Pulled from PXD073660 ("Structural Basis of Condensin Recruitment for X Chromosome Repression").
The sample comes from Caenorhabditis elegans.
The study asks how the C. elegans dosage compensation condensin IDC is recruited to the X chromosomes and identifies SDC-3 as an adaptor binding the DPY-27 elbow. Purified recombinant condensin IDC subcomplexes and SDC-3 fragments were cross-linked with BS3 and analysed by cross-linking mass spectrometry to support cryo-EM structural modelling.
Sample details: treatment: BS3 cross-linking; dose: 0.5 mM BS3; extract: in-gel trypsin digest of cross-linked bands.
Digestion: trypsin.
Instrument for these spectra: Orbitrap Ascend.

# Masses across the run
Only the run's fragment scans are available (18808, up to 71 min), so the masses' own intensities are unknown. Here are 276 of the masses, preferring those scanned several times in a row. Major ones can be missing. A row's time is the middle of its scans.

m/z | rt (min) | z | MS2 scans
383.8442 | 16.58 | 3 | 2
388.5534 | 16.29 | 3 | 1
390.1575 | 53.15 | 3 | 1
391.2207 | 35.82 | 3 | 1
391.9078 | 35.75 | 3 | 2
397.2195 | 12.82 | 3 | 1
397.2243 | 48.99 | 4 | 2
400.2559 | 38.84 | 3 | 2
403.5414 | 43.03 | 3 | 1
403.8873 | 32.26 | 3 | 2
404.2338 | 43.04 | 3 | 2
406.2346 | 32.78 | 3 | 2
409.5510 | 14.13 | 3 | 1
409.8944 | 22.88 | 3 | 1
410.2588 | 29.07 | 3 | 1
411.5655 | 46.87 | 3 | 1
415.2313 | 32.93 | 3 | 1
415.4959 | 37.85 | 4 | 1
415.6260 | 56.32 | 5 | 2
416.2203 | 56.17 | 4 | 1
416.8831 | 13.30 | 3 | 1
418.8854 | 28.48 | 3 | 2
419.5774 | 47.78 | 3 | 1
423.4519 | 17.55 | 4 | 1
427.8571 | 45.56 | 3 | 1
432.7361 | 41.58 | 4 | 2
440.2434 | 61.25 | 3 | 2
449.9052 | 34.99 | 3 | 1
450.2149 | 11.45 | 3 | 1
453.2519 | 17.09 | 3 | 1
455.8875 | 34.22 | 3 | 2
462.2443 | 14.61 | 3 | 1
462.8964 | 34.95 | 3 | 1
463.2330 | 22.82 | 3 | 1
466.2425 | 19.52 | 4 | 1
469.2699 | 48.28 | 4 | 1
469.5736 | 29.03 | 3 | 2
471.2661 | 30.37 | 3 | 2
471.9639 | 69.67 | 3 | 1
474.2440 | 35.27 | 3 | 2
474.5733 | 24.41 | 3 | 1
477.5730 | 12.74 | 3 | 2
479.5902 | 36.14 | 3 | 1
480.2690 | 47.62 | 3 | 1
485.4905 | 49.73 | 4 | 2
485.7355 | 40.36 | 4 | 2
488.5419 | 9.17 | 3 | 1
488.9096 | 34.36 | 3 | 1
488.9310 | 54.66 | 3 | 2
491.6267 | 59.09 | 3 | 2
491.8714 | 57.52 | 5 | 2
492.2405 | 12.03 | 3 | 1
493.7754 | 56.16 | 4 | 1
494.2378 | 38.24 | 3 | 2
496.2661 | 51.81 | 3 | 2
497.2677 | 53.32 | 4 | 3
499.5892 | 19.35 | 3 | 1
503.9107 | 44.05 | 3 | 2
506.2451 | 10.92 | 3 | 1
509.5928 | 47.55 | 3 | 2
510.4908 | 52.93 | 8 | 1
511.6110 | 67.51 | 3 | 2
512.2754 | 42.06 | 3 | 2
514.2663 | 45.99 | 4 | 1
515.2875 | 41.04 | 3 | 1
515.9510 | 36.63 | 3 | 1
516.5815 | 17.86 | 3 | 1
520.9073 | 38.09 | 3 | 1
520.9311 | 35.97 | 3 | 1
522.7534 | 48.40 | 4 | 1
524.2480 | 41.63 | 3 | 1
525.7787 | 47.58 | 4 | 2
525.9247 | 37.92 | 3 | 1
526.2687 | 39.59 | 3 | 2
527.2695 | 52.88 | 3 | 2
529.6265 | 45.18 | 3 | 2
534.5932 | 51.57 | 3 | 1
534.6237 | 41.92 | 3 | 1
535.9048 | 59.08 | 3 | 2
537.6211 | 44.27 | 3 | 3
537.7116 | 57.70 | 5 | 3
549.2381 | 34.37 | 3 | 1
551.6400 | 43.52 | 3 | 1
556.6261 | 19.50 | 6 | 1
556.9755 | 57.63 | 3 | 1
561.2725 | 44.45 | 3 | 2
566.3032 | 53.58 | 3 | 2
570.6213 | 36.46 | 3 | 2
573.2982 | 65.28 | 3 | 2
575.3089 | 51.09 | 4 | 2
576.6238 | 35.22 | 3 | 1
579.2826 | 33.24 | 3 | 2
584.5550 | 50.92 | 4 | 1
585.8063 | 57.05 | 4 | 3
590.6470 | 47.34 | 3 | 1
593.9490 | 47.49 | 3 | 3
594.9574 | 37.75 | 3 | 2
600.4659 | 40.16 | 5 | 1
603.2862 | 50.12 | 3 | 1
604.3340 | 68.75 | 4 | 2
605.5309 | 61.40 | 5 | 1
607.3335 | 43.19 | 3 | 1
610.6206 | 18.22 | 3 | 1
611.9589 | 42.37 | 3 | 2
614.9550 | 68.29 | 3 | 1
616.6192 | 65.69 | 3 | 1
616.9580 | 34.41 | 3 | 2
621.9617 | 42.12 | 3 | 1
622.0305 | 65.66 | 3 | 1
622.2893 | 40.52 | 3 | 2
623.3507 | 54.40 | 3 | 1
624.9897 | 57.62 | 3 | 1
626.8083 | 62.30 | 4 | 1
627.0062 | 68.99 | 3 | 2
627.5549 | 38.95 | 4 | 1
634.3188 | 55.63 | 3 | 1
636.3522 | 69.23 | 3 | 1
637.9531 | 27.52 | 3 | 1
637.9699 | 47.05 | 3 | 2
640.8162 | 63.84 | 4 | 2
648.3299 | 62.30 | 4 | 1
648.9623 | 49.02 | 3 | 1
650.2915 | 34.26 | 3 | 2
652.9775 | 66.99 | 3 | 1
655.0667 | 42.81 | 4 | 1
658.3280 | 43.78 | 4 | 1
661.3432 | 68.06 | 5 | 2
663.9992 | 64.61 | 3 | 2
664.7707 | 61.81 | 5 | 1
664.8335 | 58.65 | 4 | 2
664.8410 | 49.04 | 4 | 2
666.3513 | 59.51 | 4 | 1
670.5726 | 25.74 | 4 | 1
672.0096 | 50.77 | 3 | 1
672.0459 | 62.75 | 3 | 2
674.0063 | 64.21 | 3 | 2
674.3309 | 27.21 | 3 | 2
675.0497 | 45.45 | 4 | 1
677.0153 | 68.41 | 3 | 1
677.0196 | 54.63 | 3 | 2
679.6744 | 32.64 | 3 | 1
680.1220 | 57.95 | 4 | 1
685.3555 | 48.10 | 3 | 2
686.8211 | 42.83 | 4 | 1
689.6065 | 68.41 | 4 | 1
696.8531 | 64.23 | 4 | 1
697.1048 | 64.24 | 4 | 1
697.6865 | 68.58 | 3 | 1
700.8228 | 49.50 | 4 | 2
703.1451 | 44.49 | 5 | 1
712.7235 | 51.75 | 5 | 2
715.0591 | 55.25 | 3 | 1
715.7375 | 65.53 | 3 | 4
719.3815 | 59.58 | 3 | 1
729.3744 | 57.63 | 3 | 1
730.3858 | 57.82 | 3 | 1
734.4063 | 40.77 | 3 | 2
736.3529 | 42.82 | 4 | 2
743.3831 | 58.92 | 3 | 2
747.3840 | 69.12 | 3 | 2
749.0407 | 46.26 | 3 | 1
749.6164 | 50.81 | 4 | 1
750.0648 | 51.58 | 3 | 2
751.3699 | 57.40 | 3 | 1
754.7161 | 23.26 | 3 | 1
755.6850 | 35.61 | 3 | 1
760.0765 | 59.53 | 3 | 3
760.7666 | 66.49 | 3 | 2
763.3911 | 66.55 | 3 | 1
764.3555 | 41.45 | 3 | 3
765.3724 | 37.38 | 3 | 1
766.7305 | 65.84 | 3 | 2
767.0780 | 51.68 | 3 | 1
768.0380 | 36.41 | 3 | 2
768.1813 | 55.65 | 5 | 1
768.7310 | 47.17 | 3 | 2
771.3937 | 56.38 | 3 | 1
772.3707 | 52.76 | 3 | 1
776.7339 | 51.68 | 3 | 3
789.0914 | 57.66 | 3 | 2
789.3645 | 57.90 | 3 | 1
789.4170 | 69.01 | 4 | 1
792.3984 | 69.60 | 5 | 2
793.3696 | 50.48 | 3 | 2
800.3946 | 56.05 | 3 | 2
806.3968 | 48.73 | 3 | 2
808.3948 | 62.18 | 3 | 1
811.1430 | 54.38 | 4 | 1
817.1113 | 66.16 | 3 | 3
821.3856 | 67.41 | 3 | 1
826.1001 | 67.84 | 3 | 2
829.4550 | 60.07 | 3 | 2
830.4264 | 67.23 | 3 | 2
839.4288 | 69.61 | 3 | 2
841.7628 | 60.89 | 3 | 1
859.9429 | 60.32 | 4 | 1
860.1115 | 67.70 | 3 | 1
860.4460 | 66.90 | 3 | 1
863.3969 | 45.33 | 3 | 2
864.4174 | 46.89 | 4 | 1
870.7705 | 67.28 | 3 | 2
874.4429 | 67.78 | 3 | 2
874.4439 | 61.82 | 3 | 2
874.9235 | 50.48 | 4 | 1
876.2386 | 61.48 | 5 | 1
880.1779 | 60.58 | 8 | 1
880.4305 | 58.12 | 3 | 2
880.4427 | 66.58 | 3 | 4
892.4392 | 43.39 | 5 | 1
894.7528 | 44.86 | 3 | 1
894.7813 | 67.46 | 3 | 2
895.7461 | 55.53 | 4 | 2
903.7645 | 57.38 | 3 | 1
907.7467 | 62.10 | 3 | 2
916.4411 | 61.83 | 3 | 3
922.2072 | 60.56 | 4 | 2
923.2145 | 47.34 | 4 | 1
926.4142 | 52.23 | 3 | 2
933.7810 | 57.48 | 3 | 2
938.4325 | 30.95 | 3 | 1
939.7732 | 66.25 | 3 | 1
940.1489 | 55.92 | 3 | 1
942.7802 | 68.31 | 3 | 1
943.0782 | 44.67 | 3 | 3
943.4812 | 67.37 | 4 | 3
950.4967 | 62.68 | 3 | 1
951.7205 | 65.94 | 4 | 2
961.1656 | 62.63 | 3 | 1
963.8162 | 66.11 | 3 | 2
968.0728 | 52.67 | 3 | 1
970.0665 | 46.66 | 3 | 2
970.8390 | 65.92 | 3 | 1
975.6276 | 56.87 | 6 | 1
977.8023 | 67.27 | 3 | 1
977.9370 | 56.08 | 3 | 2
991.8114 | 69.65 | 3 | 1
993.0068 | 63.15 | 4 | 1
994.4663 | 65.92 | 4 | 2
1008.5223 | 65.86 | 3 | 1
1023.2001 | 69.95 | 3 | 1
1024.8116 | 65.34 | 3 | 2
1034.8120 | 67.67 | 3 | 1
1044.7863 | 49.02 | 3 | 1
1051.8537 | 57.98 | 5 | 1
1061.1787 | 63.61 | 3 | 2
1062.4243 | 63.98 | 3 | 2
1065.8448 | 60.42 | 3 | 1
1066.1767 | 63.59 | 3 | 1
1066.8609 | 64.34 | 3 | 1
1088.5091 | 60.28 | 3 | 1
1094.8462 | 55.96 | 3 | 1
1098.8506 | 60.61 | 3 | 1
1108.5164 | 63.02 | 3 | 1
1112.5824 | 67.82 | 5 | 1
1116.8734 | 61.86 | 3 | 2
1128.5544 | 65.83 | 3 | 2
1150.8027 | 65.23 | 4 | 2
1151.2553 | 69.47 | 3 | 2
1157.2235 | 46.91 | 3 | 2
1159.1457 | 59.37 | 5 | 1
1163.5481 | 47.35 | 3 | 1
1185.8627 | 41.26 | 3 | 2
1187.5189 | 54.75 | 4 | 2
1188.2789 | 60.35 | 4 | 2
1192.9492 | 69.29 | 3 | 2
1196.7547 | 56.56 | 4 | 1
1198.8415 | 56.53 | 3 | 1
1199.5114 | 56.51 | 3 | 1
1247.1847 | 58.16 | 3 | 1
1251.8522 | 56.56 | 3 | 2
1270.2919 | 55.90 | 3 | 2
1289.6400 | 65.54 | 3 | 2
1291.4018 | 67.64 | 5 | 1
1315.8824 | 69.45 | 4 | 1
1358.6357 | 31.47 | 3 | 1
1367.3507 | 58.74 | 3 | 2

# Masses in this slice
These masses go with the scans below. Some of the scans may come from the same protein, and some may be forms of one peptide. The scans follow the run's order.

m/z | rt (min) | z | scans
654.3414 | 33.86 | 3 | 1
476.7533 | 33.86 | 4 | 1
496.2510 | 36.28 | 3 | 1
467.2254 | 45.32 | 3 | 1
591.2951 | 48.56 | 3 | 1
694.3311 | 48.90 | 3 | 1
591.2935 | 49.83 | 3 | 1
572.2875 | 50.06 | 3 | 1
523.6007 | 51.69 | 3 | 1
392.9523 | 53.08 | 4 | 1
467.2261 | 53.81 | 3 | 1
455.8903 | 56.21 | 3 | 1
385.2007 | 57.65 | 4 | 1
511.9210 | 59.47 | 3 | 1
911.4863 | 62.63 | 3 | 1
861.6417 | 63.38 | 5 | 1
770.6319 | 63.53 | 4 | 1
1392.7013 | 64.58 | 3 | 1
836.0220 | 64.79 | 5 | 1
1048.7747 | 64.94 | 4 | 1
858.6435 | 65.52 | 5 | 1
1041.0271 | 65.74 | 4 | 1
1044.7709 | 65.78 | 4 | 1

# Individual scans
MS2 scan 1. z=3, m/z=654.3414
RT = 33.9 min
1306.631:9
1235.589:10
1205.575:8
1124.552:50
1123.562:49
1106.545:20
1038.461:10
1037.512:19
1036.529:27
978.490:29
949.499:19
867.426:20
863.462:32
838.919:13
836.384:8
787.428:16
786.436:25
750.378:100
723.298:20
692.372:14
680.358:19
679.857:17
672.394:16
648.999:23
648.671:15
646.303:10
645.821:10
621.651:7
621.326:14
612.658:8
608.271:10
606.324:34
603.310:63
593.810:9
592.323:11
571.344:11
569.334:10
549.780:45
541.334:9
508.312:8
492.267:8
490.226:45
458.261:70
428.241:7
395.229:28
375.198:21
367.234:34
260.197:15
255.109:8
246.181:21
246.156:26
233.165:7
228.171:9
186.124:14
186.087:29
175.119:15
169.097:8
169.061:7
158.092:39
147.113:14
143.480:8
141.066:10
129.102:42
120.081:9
Assigned peaks: y1 at 175.12, y2 at 246.16, y3 at 375.20, y4 at 490.23, y5 at 603.31, y6 at 750.38, y7 at 863.46, y8 at 978.49, y9 at 1106.55, y10 at 1235.59, y11 at 1306.63, y14^2 at 867.43, b2 at 228.17, b7^2 at 428.24, b8^2 at 492.27, b9^2 at 549.78, b10^2 at 606.32, b11^2 at 679.86, y1-NH3 at 158.09, parent-NH3^3 at 648.67, imm F at 120.08, b11^2 isotope at 680.36
Possible sequences:
  VKNQK(cam)AEQDLFIDEAR: 65%
Protein: Condensin complex subunit dpy-26 (dpy-26, G5EGE9), if the peptide is right

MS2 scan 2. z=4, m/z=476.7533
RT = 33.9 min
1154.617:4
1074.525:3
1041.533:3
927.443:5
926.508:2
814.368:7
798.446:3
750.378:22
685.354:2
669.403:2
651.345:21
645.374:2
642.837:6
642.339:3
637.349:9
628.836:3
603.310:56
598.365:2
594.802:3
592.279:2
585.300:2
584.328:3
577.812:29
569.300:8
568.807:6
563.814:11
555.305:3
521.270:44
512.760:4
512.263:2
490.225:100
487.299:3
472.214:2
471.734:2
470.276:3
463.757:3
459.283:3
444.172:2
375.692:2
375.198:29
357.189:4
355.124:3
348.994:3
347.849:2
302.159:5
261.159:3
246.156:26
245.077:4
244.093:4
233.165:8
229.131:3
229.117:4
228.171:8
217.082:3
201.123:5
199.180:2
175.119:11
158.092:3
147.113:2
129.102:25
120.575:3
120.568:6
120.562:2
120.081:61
Assigned peaks: y1 at 175.12, y2 at 246.16, y3 at 375.20, y4 at 490.23, y5 at 603.31, y5^2 at 302.16, y6 at 750.38, y6^2 at 375.69, b2 at 228.17, b4 at 470.28, b5 at 598.37, b6 at 669.40, b7 at 798.45, b8 at 926.51, b8^2 at 463.76, b9 at 1041.53, b9^2 at 521.27, b9^3 at 347.85, b10 at 1154.62, b10^2 at 577.81, b11^2 at 651.35, y1-NH3 at 158.09, y2-NH3 at 229.13, y3-H2O at 357.19, y4-H2O at 472.21, y5-H2O at 585.30, b9-H2O^2 at 512.26, b9-NH3^2 at 512.76, b10-H2O^2 at 568.81, b10-NH3^2 at 569.30, b11-H2O^2 at 642.34, b11-NH3^2 at 642.84, DL-CO internal at 201.12, DE-CO internal at 217.08, DL internal at 229.12, LF-CO internal at 233.17, QD internal at 244.09, DE internal at 245.08, LF internal at 261.16, AEQD internal at 444.17, imm F at 120.08
Possible sequences:
  VKNQKAEQDLFIDEAR: 98%
Protein: Condensin complex subunit dpy-26 (dpy-26, G5EGE9)

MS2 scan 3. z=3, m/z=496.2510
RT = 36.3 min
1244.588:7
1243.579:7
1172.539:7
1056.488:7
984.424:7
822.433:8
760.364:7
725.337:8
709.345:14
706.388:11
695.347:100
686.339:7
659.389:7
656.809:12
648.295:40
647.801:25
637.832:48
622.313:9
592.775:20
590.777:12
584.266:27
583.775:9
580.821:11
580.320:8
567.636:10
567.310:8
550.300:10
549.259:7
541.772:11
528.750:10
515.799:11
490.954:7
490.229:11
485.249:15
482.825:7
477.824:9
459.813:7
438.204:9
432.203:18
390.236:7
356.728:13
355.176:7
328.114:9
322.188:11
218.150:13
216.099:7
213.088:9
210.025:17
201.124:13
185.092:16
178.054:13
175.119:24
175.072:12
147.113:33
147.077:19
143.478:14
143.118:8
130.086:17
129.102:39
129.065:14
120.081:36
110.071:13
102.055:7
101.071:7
Assigned peaks: y1 at 147.11, y2 at 218.15, y4 at 390.24, y9^2 at 515.80, y10^2 at 580.32, y11^2 at 637.83, y12^2 at 695.35, b2 at 213.09, b3 at 328.11, b8 at 984.42, b9^2 at 549.26, y1-H2O at 129.10, y1-NH3 at 130.09, y2-NH3 at 201.12, y12-H2O^2 at 686.34, b10-H2O^2 at 590.78, a2 at 185.09, imm E at 102.06, y10^2 isotope at 580.82
Possible sequences:
  PDDEIEREITAAK: 99%
Protein: Condensin complex subunit dpy-26 (dpy-26, G5EGE9)

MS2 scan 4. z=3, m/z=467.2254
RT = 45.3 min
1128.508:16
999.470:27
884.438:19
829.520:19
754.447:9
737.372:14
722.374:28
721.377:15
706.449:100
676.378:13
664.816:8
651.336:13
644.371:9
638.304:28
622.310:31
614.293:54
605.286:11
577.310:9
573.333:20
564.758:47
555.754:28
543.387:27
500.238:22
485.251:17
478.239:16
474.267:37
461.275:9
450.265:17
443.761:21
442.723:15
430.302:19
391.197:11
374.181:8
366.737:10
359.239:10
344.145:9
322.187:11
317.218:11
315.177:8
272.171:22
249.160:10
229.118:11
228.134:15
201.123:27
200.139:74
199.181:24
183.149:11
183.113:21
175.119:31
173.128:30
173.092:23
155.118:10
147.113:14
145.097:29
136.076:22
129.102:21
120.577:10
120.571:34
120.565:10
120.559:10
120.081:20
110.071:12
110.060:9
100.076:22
Assigned peaks: y1 at 175.12, y2 at 322.19, y3 at 485.25, y4 at 638.30, y5 at 737.37, y6 at 884.44, y6^2 at 442.72, y7 at 999.47, y7^2 at 500.24, y8 at 1128.51, y8^2 at 564.76, y9^2 at 614.29, y10^2 at 664.82, b2 at 173.09, y8-H2O^2 at 555.75, y9-H2O^2 at 605.29, a2 at 145.10, VED internal at 344.15, imm H at 110.07, imm F at 120.08, imm Y at 136.08
Possible sequences:
  ATVEDFVH(ox)YFR: 65%
Protein: Condensin complex subunit dpy-26 (dpy-26, G5EGE9), if the peptide is right

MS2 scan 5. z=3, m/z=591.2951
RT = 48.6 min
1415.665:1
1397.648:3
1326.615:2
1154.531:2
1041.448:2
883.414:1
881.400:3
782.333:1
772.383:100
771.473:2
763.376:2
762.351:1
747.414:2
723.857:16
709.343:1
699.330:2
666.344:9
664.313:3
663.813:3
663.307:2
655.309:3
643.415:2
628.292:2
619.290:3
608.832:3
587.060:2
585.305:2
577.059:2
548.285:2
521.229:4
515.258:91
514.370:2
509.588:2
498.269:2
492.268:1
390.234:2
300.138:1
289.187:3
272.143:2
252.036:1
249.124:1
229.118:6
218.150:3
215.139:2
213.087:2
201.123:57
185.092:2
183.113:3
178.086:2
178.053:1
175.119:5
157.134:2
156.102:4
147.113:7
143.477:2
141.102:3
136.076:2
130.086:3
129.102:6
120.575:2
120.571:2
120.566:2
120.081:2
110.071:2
Assigned peaks: y1 at 147.11, y2 at 218.15, y3 at 289.19, y4 at 390.23, y10^2 at 608.83, y11^2 at 666.34, y12^2 at 723.86, y13^2 at 772.38, y13^3 at 515.26, b2 at 229.12, y1-H2O at 129.10, y1-NH3 at 130.09, y13-H2O^2 at 763.38, a2 at 201.12, PD-CO internal at 185.09, PD internal at 213.09, IT internal at 215.14
Possible sequences:
  DIPDDEIE(cam)REITAAK: 25%
  DIPDDEIERE(cam)ITAAK: 25%
  DIPDDE(cam)IEREITAAK: 20%
The site of the modification is ambiguous.
Protein: Condensin complex subunit dpy-26 (dpy-26, G5EGE9), if the peptide is right

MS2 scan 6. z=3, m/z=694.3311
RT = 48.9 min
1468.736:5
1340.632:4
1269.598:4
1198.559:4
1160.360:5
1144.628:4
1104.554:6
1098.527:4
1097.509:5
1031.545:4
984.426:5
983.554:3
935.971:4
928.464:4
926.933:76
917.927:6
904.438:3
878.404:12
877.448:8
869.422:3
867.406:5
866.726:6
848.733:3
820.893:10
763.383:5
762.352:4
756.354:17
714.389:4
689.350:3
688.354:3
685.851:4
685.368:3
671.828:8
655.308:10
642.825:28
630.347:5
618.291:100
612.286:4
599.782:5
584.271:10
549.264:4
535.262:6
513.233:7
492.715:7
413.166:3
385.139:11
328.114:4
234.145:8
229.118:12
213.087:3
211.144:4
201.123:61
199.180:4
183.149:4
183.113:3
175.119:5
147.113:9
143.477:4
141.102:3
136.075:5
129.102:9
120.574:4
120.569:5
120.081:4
Assigned peaks: y1 at 147.11, y2 at 234.15, y3 at 385.14, y4 at 513.23, y5 at 584.27, y6 at 655.31, y7 at 756.35, y13^2 at 763.38, y14^2 at 820.89, y15^2 at 878.40, y16^2 at 926.93, y16^3 at 618.29, b2 at 229.12, y1-H2O at 129.10, y16-H2O^2 at 917.93, a2 at 201.12, IP-CO internal at 183.15, IP internal at 211.14, PD internal at 213.09, PDD internal at 328.11
Possible sequences:
  DIPDDEIEREITAAKC(triox)SK: 90%
Protein: Condensin complex subunit dpy-26 (dpy-26, G5EGE9)

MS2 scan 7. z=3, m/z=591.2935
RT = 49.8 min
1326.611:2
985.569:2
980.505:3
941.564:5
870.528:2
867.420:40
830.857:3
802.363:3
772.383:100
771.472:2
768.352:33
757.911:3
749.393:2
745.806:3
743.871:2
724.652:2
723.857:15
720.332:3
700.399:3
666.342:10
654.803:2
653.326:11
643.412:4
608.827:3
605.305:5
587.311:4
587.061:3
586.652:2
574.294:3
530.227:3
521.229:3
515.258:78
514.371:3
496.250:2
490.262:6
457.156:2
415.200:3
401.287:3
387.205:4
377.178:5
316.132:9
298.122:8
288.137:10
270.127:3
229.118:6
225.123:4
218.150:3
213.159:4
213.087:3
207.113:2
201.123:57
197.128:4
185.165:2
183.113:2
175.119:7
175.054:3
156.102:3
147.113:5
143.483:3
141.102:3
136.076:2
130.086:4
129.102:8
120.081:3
Assigned peaks: y1 at 147.11, y2 at 218.15, y10^2 at 608.83, y11^2 at 666.34, y12^2 at 723.86, y13^2 at 772.38, y13^3 at 515.26, b2 at 229.12, y1-H2O at 129.10, y1-NH3 at 130.09, a2 at 201.12, PDDE internal at 457.16
Possible sequences:
  DIPDDEIERE(cam)ITAAK: 15%
  DIPDDEIE(cam)REITAAK: 15%
  DIPDDE(cam)IEREITAAK: 10%
The site of the modification is ambiguous.
Protein: Condensin complex subunit dpy-26 (dpy-26, G5EGE9), if the peptide is right

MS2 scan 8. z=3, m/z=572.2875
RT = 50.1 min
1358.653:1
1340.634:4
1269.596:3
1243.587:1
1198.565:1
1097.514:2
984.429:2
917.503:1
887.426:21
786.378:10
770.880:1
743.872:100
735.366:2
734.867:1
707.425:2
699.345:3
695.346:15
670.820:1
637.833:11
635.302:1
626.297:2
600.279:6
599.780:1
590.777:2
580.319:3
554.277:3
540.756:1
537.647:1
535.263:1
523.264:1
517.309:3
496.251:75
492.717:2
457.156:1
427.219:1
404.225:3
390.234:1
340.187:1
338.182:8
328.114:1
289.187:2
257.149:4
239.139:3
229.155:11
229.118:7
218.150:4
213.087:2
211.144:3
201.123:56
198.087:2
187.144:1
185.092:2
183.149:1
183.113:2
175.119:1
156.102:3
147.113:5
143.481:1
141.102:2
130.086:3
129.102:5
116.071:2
Relative to scan 3, this peptide measures about 228.11 Da heavier. Recurring here: that scan's y1, y2, y4, y10^2, y11^2 and y12^2.
Assigned peaks: y1 at 147.11, y2 at 218.15, y3 at 289.19, y4 at 390.23, y8 at 917.50, y10^2 at 580.32, y11^2 at 637.83, y12^2 at 695.35, y13^2 at 743.87, y13^3 at 496.25, b2 at 229.12, y1-H2O at 129.10, y1-NH3 at 130.09, y13-H2O^2 at 734.87, y13-NH3^2 at 735.37, a2 at 201.12, IP-CO internal at 183.15, PD-CO internal at 185.09, IP internal at 211.14, PD internal at 213.09, PDD internal at 328.11, PDDE internal at 457.16
Possible sequences:
  DIPDDEIEREITAAK: 99%
Protein: Condensin complex subunit dpy-26 (dpy-26, G5EGE9)

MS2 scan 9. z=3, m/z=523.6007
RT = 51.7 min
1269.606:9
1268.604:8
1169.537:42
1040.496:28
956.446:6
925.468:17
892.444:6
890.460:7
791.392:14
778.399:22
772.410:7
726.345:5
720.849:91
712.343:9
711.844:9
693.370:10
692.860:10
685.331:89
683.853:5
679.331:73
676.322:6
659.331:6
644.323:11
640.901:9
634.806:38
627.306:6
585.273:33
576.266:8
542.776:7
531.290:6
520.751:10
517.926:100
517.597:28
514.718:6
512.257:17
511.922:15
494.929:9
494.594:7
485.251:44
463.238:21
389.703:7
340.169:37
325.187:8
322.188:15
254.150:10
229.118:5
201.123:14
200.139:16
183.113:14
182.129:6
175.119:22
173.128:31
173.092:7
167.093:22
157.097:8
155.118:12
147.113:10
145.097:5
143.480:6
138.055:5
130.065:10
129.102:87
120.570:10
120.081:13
Assigned peaks: y1 at 175.12, y2 at 322.19, y3 at 485.25, y4 at 679.33, y4^2 at 340.17, y5 at 778.40, y5^2 at 389.70, y6 at 925.47, y6^2 at 463.24, y7 at 1040.50, y7^2 at 520.75, y8 at 1169.54, y8^2 at 585.27, y9 at 1268.60, y9^2 at 634.81, y10^2 at 685.33, y11^2 at 720.85, b2 at 200.14, b6 at 644.32, b7 at 791.39, b8 at 890.46, b9^2 at 542.78, y8-H2O^2 at 576.27, y10-H2O^2 at 676.32, y11-H2O^2 at 711.84, b2-H2O at 182.13, b2-NH3 at 183.11, parent-H2O^3 at 517.60, parent-NH3^3 at 517.93, AT-CO internal at 145.10, AT internal at 173.09, TV-CO internal at 173.13, TV internal at 201.12, VE internal at 229.12, imm F at 120.08, y11-H2O^2 isotope at 712.34, y9 isotope at 1269.61
Possible sequences:
  KATVEDFVH(cam)YFR: 90%
Protein: Condensin complex subunit dpy-26 (dpy-26, G5EGE9)

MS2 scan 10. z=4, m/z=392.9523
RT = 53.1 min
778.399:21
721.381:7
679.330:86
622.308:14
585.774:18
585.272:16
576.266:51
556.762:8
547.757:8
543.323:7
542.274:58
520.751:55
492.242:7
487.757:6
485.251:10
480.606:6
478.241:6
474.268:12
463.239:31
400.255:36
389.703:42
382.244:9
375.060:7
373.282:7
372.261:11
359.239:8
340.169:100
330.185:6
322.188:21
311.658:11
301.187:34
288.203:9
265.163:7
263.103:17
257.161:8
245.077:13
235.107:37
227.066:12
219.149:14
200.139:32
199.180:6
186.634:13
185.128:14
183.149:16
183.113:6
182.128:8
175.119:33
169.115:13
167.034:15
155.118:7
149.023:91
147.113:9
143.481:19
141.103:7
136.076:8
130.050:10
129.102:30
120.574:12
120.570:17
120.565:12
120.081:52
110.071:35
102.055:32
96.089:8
Same neutral mass as scan 9, in a different charge state. The peaks in common include that scan's y3, y4, y4^2, y5, y5^2, y6^2, y7^2 and y8^2.
Assigned peaks: y1 at 175.12, y2 at 322.19, y3 at 485.25, y4 at 679.33, y4^2 at 340.17, y5 at 778.40, y5^2 at 389.70, y6^2 at 463.24, y7^2 at 520.75, y8^2 at 585.27, b2 at 200.14, b3 at 301.19, b4 at 400.26, y8-H2O^2 at 576.27, b2-H2O at 182.13, b2-NH3 at 183.11, b4-H2O at 382.24, a4 at 372.26, ED-H2O internal at 227.07, DF-CO internal at 235.11, ED internal at 245.08, DF internal at 263.10, imm E at 102.06, imm H at 110.07, imm F at 120.08, imm Y at 136.08, y8^2 isotope at 585.77
Possible sequences:
  KATVEDFVH(cam)YFR: 70%
Protein: Condensin complex subunit dpy-26 (dpy-26, G5EGE9), if the peptide is right

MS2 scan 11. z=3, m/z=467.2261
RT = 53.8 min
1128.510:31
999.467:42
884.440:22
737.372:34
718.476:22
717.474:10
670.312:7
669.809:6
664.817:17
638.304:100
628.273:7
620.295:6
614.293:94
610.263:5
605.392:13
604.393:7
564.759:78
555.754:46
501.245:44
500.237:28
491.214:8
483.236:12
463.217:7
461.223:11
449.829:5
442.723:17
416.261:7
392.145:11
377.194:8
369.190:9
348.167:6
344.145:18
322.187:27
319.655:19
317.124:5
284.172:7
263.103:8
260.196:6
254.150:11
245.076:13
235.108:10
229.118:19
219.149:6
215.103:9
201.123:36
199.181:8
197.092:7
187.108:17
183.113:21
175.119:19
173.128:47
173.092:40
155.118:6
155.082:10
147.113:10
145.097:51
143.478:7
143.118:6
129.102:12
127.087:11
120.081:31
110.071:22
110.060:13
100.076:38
Assigned peaks: -
Possible sequences: unidentified

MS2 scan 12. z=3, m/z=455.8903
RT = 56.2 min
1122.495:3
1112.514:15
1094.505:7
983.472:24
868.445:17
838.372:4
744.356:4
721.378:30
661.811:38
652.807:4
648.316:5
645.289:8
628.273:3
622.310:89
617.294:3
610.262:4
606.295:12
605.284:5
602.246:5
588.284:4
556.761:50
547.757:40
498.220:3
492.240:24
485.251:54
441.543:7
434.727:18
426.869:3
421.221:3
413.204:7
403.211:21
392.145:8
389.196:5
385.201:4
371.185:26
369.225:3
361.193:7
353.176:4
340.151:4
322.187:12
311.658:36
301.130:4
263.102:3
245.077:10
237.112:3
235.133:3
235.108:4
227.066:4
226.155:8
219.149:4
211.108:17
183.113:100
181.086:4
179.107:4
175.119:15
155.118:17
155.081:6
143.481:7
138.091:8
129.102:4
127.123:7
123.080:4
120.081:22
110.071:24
Against scan 9, this peptide measures about 203.13 Da lighter. Recurring here: scan 9's y1, y2 and y3.
Assigned peaks: y1 at 175.12, y2 at 322.19, y3 at 485.25, y4 at 622.31, y4^2 at 311.66, y5 at 721.38, y5^2 at 361.19, y6 at 868.45, y6^2 at 434.73, y7 at 983.47, y7^2 at 492.24, y8 at 1112.51, y8^2 at 556.76, y9^2 at 606.30, b2 at 155.08, b5 at 498.22, b6 at 645.29, b7 at 744.36, y4-NH3 at 605.28, y8-H2O at 1094.51, y8-H2O^2 at 547.76, a3 at 226.16, a6 at 617.29, T(-h2o)V-CO internal at 155.12, T(-h2o)V internal at 183.11, ED-H2O internal at 227.07, DF-CO internal at 235.11, ED internal at 245.08, DF internal at 263.10, HY internal at 301.13, EDF internal at 392.15, imm H at 110.07, imm F at 120.08
Possible sequences:
  AT(-h2o)VEDFVHYFR: 90%
Protein: Condensin complex subunit dpy-26 (dpy-26, G5EGE9)

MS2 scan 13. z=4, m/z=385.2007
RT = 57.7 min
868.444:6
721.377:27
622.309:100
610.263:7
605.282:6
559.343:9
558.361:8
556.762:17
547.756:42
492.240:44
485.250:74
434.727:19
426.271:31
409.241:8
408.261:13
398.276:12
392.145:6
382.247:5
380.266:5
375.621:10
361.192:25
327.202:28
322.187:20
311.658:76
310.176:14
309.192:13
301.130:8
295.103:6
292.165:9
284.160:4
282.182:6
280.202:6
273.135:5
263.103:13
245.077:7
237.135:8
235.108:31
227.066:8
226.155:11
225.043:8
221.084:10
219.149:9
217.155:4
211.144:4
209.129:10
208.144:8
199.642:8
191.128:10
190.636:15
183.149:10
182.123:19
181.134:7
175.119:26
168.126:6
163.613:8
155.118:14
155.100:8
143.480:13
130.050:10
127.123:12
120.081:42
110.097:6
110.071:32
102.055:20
Against scan 9, the neutral mass is about 31.01 Da lighter. Shared peaks include scan 9's y1, y2 and y3.
Assigned peaks: y1 at 175.12, y2 at 322.19, y3 at 485.25, y4 at 622.31, y4^2 at 311.66, y5 at 721.38, y5^2 at 361.19, y6 at 868.44, y6^2 at 434.73, y7^2 at 492.24, y8^2 at 556.76, b1 at 155.12, b2 at 226.16, b3 at 327.20, b4 at 426.27, y4-NH3 at 605.28, y8-H2O^2 at 547.76, b2-H2O at 208.14, b2-NH3 at 209.13, b3-H2O at 309.19, b3-NH3 at 310.18, b3-H2O^2 at 155.10, b4-H2O at 408.26, b4-NH3 at 409.24, a1 at 127.12, a4 at 398.28, ED-H2O internal at 227.07, DF-CO internal at 235.11, VH internal at 237.14, ED internal at 245.08, DF internal at 263.10, HY-CO internal at 273.14, HY internal at 301.13, EDF internal at 392.15, imm E at 102.06, imm H at 110.07, imm F at 120.08
Possible sequences:
  (+26)-KATVEDFVHYFR: 90%
Protein: Condensin complex subunit dpy-26 (dpy-26, G5EGE9)

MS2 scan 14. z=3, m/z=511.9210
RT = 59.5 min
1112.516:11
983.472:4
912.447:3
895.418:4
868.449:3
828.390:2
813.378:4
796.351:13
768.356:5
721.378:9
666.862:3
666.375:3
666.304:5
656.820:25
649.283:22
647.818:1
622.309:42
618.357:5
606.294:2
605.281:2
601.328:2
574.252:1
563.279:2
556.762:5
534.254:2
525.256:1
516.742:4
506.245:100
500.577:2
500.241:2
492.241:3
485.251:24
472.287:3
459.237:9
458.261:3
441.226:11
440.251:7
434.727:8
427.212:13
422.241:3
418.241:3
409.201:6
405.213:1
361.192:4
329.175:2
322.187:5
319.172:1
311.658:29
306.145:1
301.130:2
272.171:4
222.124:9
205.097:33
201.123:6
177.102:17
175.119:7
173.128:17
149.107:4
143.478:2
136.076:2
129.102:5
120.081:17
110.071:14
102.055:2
Assigned peaks: -
Possible sequences: not identified

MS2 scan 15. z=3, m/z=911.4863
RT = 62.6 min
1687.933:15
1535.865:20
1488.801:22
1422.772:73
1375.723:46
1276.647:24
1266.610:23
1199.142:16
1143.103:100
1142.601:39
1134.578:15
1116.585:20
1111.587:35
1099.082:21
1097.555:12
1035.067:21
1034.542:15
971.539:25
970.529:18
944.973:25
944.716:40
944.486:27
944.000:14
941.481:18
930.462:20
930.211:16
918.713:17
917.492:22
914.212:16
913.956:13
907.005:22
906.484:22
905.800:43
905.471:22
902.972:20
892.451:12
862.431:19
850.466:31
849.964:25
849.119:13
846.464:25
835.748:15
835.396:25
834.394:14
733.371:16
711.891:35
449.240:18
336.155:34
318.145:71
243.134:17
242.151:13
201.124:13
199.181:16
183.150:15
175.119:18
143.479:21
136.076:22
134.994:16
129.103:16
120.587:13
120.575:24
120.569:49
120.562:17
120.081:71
Assigned peaks: y8 at 941.48, y10 at 1111.59, y13 at 1422.77, y13^2 at 711.89, y14 at 1535.87, y15^2 at 849.96, y17^2 at 970.53, y19^2 at 1099.08, y20^2 at 1142.60, b3 at 336.16, b4 at 449.24, b3-H2O at 318.15, parent-H2O^3 at 905.47, parent-NH3^3 at 905.80, imm F at 120.08, imm Y at 136.08, y15^2 isotope at 850.47, y20^2 isotope at 1143.10
Possible sequences:
  STFLSEQQLYLPTLGIENKPHVAF: 90%
Protein: Condensin complex subunit dpy-26 (dpy-26, G5EGE9)

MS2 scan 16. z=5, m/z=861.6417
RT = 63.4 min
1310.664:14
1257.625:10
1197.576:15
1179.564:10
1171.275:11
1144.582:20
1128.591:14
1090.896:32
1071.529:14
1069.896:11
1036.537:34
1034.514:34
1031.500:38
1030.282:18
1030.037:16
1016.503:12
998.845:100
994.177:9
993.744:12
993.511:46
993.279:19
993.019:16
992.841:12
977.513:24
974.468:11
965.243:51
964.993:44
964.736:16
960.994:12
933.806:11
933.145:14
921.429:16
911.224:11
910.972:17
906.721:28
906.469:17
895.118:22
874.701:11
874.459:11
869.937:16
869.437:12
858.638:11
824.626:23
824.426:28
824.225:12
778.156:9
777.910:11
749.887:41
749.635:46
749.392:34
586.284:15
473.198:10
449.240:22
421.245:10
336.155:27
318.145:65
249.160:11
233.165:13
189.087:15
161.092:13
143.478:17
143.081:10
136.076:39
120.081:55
Assigned peaks: y8 at 974.47, y9 at 1031.50, y10 at 1144.58, y19^2 at 1071.53, y24^3 at 895.12, y27^3 at 998.85, y28^3 at 1036.54, y29^3 at 1090.90, y30^3 at 1128.59, y31^3 at 1171.28, b2 at 189.09, b3 at 336.16, b4 at 449.24, b8 at 921.43, b9 at 1034.51, b10 at 1197.58, b11 at 1310.66, b27^3 at 1016.50, b3-H2O at 318.15, b10-H2O at 1179.56, a2 at 161.09, a4 at 421.25, SEQQ internal at 473.20, imm F at 120.08, imm Y at 136.08
Possible sequences:
  STFLSEQQLYLPTLGIENKPHVAFEM(ox)GLLGNSGM(ox)FFKK: 90%
Protein: Condensin complex subunit dpy-26 (dpy-26, G5EGE9)

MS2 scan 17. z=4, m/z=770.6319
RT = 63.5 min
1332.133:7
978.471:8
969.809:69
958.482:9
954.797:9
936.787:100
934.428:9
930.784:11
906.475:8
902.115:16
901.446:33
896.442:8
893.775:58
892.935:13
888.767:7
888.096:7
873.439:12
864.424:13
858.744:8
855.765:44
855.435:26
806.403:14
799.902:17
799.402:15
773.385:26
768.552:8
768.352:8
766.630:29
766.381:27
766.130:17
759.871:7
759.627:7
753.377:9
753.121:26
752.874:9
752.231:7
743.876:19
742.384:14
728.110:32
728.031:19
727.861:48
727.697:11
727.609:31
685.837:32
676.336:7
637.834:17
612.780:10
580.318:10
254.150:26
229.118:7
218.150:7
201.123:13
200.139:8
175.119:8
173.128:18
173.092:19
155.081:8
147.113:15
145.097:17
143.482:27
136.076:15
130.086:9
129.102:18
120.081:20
Against scan 8, this peptide measures about 1364.66 Da heavier. The peaks in common include that scan's y1, y2, y10^2, y11^2 and y13^2.
Assigned peaks: y1 at 147.11, y2 at 218.15, y3^2 at 145.10, y10^2 at 580.32, y11^2 at 637.83, y13^2 at 743.88, y18^3 at 727.70, y19^3 at 773.39, y20^3 at 806.40, y21^3 at 855.44, y22^3 at 893.78, y23^3 at 936.79, y24^3 at 969.81, y24^4 at 727.61, y25^4 at 752.87, b2 at 173.09, b24^3 at 954.80, b25^3 at 978.47, y1-H2O at 129.10, y1-NH3 at 130.09, y2-H2O at 200.14, y2-NH3 at 201.12, b2-H2O at 155.08, b3-H2O at 254.15, parent-H2O^4 at 766.13, parent-NH3^4 at 766.38, VE internal at 229.12, imm F at 120.08, imm Y at 136.08, y24^4 isotope at 727.86, y18^3 isotope at 728.03, y24^4 2nd isotope at 728.11, y25^4 isotope at 753.12, y25^4 2nd isotope at 753.38, parent-NH3^4 isotope at 766.63, y21^3 isotope at 855.77
Possible sequences:
  ATVEDFVHYFRDIPDDEIEREITAAK: 99%
Protein: Condensin complex subunit dpy-26 (dpy-26, G5EGE9)

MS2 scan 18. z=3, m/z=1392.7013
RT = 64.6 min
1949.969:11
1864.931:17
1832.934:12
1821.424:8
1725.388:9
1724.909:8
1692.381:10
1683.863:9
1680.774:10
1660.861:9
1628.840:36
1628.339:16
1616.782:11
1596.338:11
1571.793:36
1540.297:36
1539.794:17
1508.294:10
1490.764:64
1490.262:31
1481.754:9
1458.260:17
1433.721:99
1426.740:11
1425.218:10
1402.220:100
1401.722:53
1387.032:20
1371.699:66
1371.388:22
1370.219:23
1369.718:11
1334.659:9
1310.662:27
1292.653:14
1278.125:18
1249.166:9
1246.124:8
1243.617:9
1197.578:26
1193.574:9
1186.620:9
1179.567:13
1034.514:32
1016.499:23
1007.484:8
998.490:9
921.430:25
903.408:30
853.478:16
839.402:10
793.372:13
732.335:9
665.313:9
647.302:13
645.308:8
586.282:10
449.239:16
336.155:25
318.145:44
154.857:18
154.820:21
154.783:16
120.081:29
Against scan 16, the neutral mass is about 128.09 Da lighter. Recurring here: that scan's b3, b4, b8, b9, b10 and b11. Shifted by that mass, divided by the ion's charge: that scan's y9 to 903.41 (y8 here), y19^2 to 1007.48 (y18^2 here).
Assigned peaks: y5 at 645.31, y6 at 732.34, y8 at 903.41, y15 at 1680.77, y18^2 at 1007.48, y23^2 at 1278.13, y24^2 at 1334.66, y26^2 at 1433.72, y27^2 at 1490.26, y28^2 at 1571.79, y29^2 at 1628.34, b3 at 336.16, b4 at 449.24, b6 at 665.31, b7 at 793.37, b8 at 921.43, b9 at 1034.51, b10 at 1197.58, b11 at 1310.66, y8-CH4SO at 839.40, y15-CH4SO at 1616.78, y18-CH4SO at 1949.97, y23-CH4SO^2 at 1246.12, y26-CH4SO^2 at 1401.72, y26-NH3^2 at 1425.22, y27-CH4SO^2 at 1458.26, y27-NH3^2 at 1481.75, y28-CH4SO^2 at 1539.79, y29-CH4SO^2 at 1596.34, y30-NH3^2 at 1683.86, b3-H2O at 318.15, b6-H2O at 647.30, b10-H2O at 1179.57, b11-H2O at 1292.65, b13-H2O at 1490.76, b15-H2O at 1660.86, b29-NH3^2 at 1628.84, parent-NH3^3 at 1387.03, imm F at 120.08, y26-CH4SO^2 isotope at 1402.22, y28-CH4SO^2 isotope at 1540.30
Possible sequences:
  STFLSEQQLYLPTLGIENKPHVAFEM(ox)GLLGNSGM(ox)FFK: 90%
Protein: Condensin complex subunit dpy-26 (dpy-26, G5EGE9)

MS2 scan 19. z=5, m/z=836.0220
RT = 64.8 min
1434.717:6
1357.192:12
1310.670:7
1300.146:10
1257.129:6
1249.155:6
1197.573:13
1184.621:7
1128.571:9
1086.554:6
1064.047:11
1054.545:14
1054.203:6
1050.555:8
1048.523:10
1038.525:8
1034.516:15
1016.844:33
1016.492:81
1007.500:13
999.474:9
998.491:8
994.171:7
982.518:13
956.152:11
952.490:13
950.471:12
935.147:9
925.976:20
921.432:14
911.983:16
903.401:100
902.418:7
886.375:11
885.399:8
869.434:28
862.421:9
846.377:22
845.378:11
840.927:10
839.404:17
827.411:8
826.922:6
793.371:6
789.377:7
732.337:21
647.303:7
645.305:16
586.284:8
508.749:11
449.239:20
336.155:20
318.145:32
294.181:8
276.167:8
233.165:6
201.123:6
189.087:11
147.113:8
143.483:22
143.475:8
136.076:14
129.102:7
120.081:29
Same neutral mass as scan 18, in a different charge state and at about the same time. Recurring here: scan 18's b8, b9, b10, b11, y5, y6, y8 and y18^2.
Assigned peaks: y1 at 147.11, y2 at 294.18, y5 at 645.31, y6 at 732.34, y7 at 846.38, y8 at 903.40, y9 at 1016.49, y9^2 at 508.75, y18^2 at 1007.50, y20^2 at 1128.57, y26^3 at 956.15, b2 at 189.09, b3 at 336.16, b4 at 449.24, b7 at 793.37, b8 at 921.43, b9 at 1034.52, b10 at 1197.57, b11 at 1310.67, b28^3 at 1054.20, y1-H2O at 129.10, y8-CH4SO at 839.40, y8-H2O at 885.40, y8-NH3 at 886.38, y9-CH4SO at 952.49, y9-H2O at 998.49, y9-NH3 at 999.47, b3-H2O at 318.15, b6-H2O at 647.30, LS internal at 201.12, imm F at 120.08, imm Y at 136.08, b28^3 isotope at 1054.55
Possible sequences:
  STFLSEQQLYLPTLGIENKPHVAFEM(ox)GLLGNSGM(ox)FFK: 90%
Protein: Condensin complex subunit dpy-26 (dpy-26, G5EGE9)

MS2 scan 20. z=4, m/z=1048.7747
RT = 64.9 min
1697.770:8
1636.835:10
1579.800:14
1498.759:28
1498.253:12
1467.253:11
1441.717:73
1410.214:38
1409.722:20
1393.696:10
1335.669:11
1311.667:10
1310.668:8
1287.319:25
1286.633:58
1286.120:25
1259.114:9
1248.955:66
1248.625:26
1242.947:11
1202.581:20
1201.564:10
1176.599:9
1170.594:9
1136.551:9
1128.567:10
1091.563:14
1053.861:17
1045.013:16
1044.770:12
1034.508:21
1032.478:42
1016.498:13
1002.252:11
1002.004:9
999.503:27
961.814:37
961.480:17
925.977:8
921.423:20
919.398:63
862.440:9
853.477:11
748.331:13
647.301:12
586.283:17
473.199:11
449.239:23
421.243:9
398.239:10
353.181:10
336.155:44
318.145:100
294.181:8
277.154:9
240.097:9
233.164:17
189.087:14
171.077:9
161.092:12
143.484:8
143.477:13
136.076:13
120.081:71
Assigned peaks: y2 at 294.18, y6 at 748.33, y8 at 919.40, y9 at 1032.48, y11 at 1202.58, y20^2 at 1136.55, y23^2 at 1286.12, y26^2 at 1441.72, y26^3 at 961.48, y27^2 at 1498.25, y28^2 at 1579.80, y31^3 at 1176.60, y33^3 at 1248.63, b2 at 189.09, b3 at 336.16, b4 at 449.24, b8 at 921.42, b9 at 1034.51, b11 at 1310.67, b27^3 at 1016.50, y2-NH3 at 277.15, y26-CH4SO^2 at 1409.72, b2-H2O at 171.08, b3-H2O at 318.15, b6-H2O at 647.30, a2 at 161.09, a4 at 421.24, LLGN internal at 398.24, SEQQ internal at 473.20, imm F at 120.08, imm Y at 136.08, y26^3 isotope at 961.81, y33^3 isotope at 1248.96, y23^2 isotope at 1286.63, b11 isotope at 1311.67, y26-CH4SO^2 isotope at 1410.21, y27^2 isotope at 1498.76
Possible sequences:
  STFLSEQQLYLPTLGIENKPHVAFEM(ox)GLLGNSGM(diox)FFK: 35%
Protein: Condensin complex subunit dpy-26 (dpy-26, G5EGE9), if the peptide is right

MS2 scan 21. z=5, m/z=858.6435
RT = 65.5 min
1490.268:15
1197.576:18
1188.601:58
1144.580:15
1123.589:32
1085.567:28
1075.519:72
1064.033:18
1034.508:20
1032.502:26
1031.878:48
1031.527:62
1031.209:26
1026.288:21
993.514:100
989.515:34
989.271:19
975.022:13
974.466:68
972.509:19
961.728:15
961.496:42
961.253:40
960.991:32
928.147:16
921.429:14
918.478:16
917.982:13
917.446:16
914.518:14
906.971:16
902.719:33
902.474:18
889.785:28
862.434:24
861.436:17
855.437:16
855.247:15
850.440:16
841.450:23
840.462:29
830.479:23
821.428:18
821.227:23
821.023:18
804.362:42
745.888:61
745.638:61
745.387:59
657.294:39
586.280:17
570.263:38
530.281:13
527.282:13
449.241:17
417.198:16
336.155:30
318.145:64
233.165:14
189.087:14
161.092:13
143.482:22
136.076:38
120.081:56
Assigned peaks: y8 at 974.47, y10 at 1144.58, y24^3 at 889.79, y27^3 at 993.51, y28^3 at 1031.21, y29^3 at 1085.57, b2 at 189.09, b3 at 336.16, b4 at 449.24, b8 at 921.43, b9 at 1034.51, b10 at 1197.58, b3-H2O at 318.15, a2 at 161.09, imm F at 120.08, imm Y at 136.08
Possible sequences:
  STFLSEQQLYLPTLGIENKPHVAFEMGLLGNSGM(ox)FFKK with an M+1 precursor: 75%
  STFLSEQQLYLPTLGIENKPHVAFEM(ox)GLLGNSGMFFKK with an M+1 precursor: 5%
  STFLSEQQLYLPTLGIEN(deam)KPHVAFEMGLLGNSGM(ox)FFKK: 5%
Protein: Condensin complex subunit dpy-26 (dpy-26, G5EGE9)

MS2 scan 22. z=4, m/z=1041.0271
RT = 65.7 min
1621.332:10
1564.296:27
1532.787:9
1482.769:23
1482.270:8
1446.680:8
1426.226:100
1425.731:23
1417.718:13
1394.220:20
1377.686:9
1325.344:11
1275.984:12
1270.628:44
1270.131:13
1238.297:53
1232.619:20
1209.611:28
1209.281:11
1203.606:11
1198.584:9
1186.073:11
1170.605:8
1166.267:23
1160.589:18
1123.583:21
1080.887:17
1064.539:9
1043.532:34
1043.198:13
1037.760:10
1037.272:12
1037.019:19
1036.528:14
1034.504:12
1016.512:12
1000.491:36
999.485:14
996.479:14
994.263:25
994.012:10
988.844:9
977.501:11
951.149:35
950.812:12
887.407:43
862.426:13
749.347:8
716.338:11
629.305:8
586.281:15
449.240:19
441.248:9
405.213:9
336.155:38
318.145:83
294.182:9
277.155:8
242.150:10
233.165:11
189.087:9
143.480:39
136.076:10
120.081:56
Assigned peaks: y2 at 294.18, y3 at 441.25, y5 at 629.31, y6 at 716.34, y8 at 887.41, y9 at 1000.49, y11 at 1170.61, y13 at 1446.68, y18^2 at 999.49, y23^2 at 1270.13, y26^2 at 1425.73, y26^3 at 950.81, y27^2 at 1482.27, b2 at 189.09, b3 at 336.16, b4 at 449.24, b9 at 1034.50, b27^3 at 1016.51, y2-NH3 at 277.16, y22-H2O^2 at 1232.62, b3-H2O at 318.15, parent-NH3^4 at 1036.53, QLY internal at 405.21, imm F at 120.08, imm Y at 136.08, y26^3 isotope at 951.15, y23^2 isotope at 1270.63, y26^2 isotope at 1426.23, y27^2 isotope at 1482.77
Possible sequences:
  STFLSEQQLYLPTLGIENKPHVAFEM(ox)GLLGNSGMFFK with an M+1 precursor: 45%
  STFLSEQQLYLPTLGIEN(deam)KPHVAFEM(ox)GLLGNSGMFFK: 35%
Either deamidation, or the instrument picked a heavier isotope.
Protein: Condensin complex subunit dpy-26 (dpy-26, G5EGE9), if the peptide is right

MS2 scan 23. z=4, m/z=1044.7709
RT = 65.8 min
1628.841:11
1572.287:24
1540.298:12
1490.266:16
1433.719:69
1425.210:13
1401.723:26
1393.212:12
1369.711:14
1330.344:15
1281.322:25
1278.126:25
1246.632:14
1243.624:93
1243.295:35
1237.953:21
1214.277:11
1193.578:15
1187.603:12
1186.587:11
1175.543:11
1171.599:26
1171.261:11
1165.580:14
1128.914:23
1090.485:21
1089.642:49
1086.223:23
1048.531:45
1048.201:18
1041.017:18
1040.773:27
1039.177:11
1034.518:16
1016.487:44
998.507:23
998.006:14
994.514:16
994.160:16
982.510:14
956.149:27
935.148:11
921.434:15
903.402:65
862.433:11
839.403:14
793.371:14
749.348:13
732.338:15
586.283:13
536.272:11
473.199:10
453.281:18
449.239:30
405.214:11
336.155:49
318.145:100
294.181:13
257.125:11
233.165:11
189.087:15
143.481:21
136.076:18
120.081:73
The same neutral mass as scan 19, at another charge. Recurring here: scan 19's b7, b8, b9, y2, y6, y8, y9 and y26^3.
Assigned peaks: y2 at 294.18, y6 at 732.34, y8 at 903.40, y9 at 1016.49, y11 at 1186.59, y23^2 at 1278.13, y26^2 at 1433.72, y26^3 at 956.15, y27^2 at 1490.27, y28^3 at 1048.20, y31^3 at 1171.26, y32^3 at 1214.28, y33^3 at 1243.30, b2 at 189.09, b3 at 336.16, b4 at 449.24, b5 at 536.27, b7 at 793.37, b8 at 921.43, b9 at 1034.52, y8-CH4SO at 839.40, y26-CH4SO^2 at 1401.72, y26-NH3^2 at 1425.21, b3-H2O at 318.15, b28-NH3^2 at 1572.29, b29-NH3^2 at 1628.84, QQ internal at 257.13, QLY internal at 405.21, SEQQ internal at 473.20, imm F at 120.08, imm Y at 136.08, y28^3 isotope at 1048.53, y31^3 isotope at 1171.60, y33^3 isotope at 1243.62
Possible sequences:
  STFLSEQQLYLPTLGIENKPHVAFEM(ox)GLLGNSGM(ox)FFK: 90%
Protein: Condensin complex subunit dpy-26 (dpy-26, G5EGE9)

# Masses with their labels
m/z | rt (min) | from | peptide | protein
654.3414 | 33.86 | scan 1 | VKNQK(cam)AEQDLFIDEAR (uncertain) | dpy-26, if the peptide is right
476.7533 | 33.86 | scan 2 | VKNQKAEQDLFIDEAR | dpy-26
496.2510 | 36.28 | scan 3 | PDDEIEREITAAK | dpy-26
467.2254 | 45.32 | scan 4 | ATVEDFVH(ox)YFR (uncertain) | dpy-26, if the peptide is right
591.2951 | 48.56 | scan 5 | DIPDDEIE(cam)REITAAK (only a guess) | dpy-26, if the peptide is right
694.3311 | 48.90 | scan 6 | DIPDDEIEREITAAKC(triox)SK | dpy-26
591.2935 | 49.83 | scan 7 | DIPDDEIERE(cam)ITAAK (only a guess) | dpy-26, if the peptide is right
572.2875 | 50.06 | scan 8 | DIPDDEIEREITAAK | dpy-26
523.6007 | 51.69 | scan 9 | KATVEDFVH(cam)YFR | dpy-26
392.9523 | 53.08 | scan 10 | KATVEDFVH(cam)YFR (uncertain) | dpy-26, if the peptide is right
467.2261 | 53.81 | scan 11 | no label | -
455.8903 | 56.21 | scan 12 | AT(-h2o)VEDFVHYFR | dpy-26
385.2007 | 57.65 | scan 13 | (+26)-KATVEDFVHYFR | dpy-26
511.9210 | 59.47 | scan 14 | no label | -
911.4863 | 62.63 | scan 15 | STFLSEQQLYLPTLGIENKPHVAF | dpy-26
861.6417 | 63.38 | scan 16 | STFLSEQQLYLPTLGIENKPHVAFEM(ox)GLLGNSGM(ox)FFKK | dpy-26
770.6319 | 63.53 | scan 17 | ATVEDFVHYFRDIPDDEIEREITAAK | dpy-26
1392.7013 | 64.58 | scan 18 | STFLSEQQLYLPTLGIENKPHVAFEM(ox)GLLGNSGM(ox)FFK | dpy-26
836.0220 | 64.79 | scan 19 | STFLSEQQLYLPTLGIENKPHVAFEM(ox)GLLGNSGM(ox)FFK | dpy-26
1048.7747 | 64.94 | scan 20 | STFLSEQQLYLPTLGIENKPHVAFEM(ox)GLLGNSGM(diox)FFK (only a guess) | dpy-26, if the peptide is right
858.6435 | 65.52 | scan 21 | STFLSEQQLYLPTLGIENKPHVAFEMGLLGNSGM(ox)FFKK with an M+1 precursor (modification uncertain) | dpy-26
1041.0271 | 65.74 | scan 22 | STFLSEQQLYLPTLGIENKPHVAFEM(ox)GLLGNSGMFFK with an M+1 precursor (only a guess) | dpy-26, if the peptide is right
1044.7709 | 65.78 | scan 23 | STFLSEQQLYLPTLGIENKPHVAFEM(ox)GLLGNSGM(ox)FFK | dpy-26

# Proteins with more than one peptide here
- Scans 2, 3, 6, 8, 9, 12, 13, 15, 16, 17, 18, 19, 21 and 23: 10 peptides of Condensin complex subunit dpy-26 (dpy-26, G5EGE9). These scans cover residues 784-813, 819-856 and 866-881 of its 1263 residues. Scans 1, 4, 5, 7, 10, 20 and 22 may belong here too.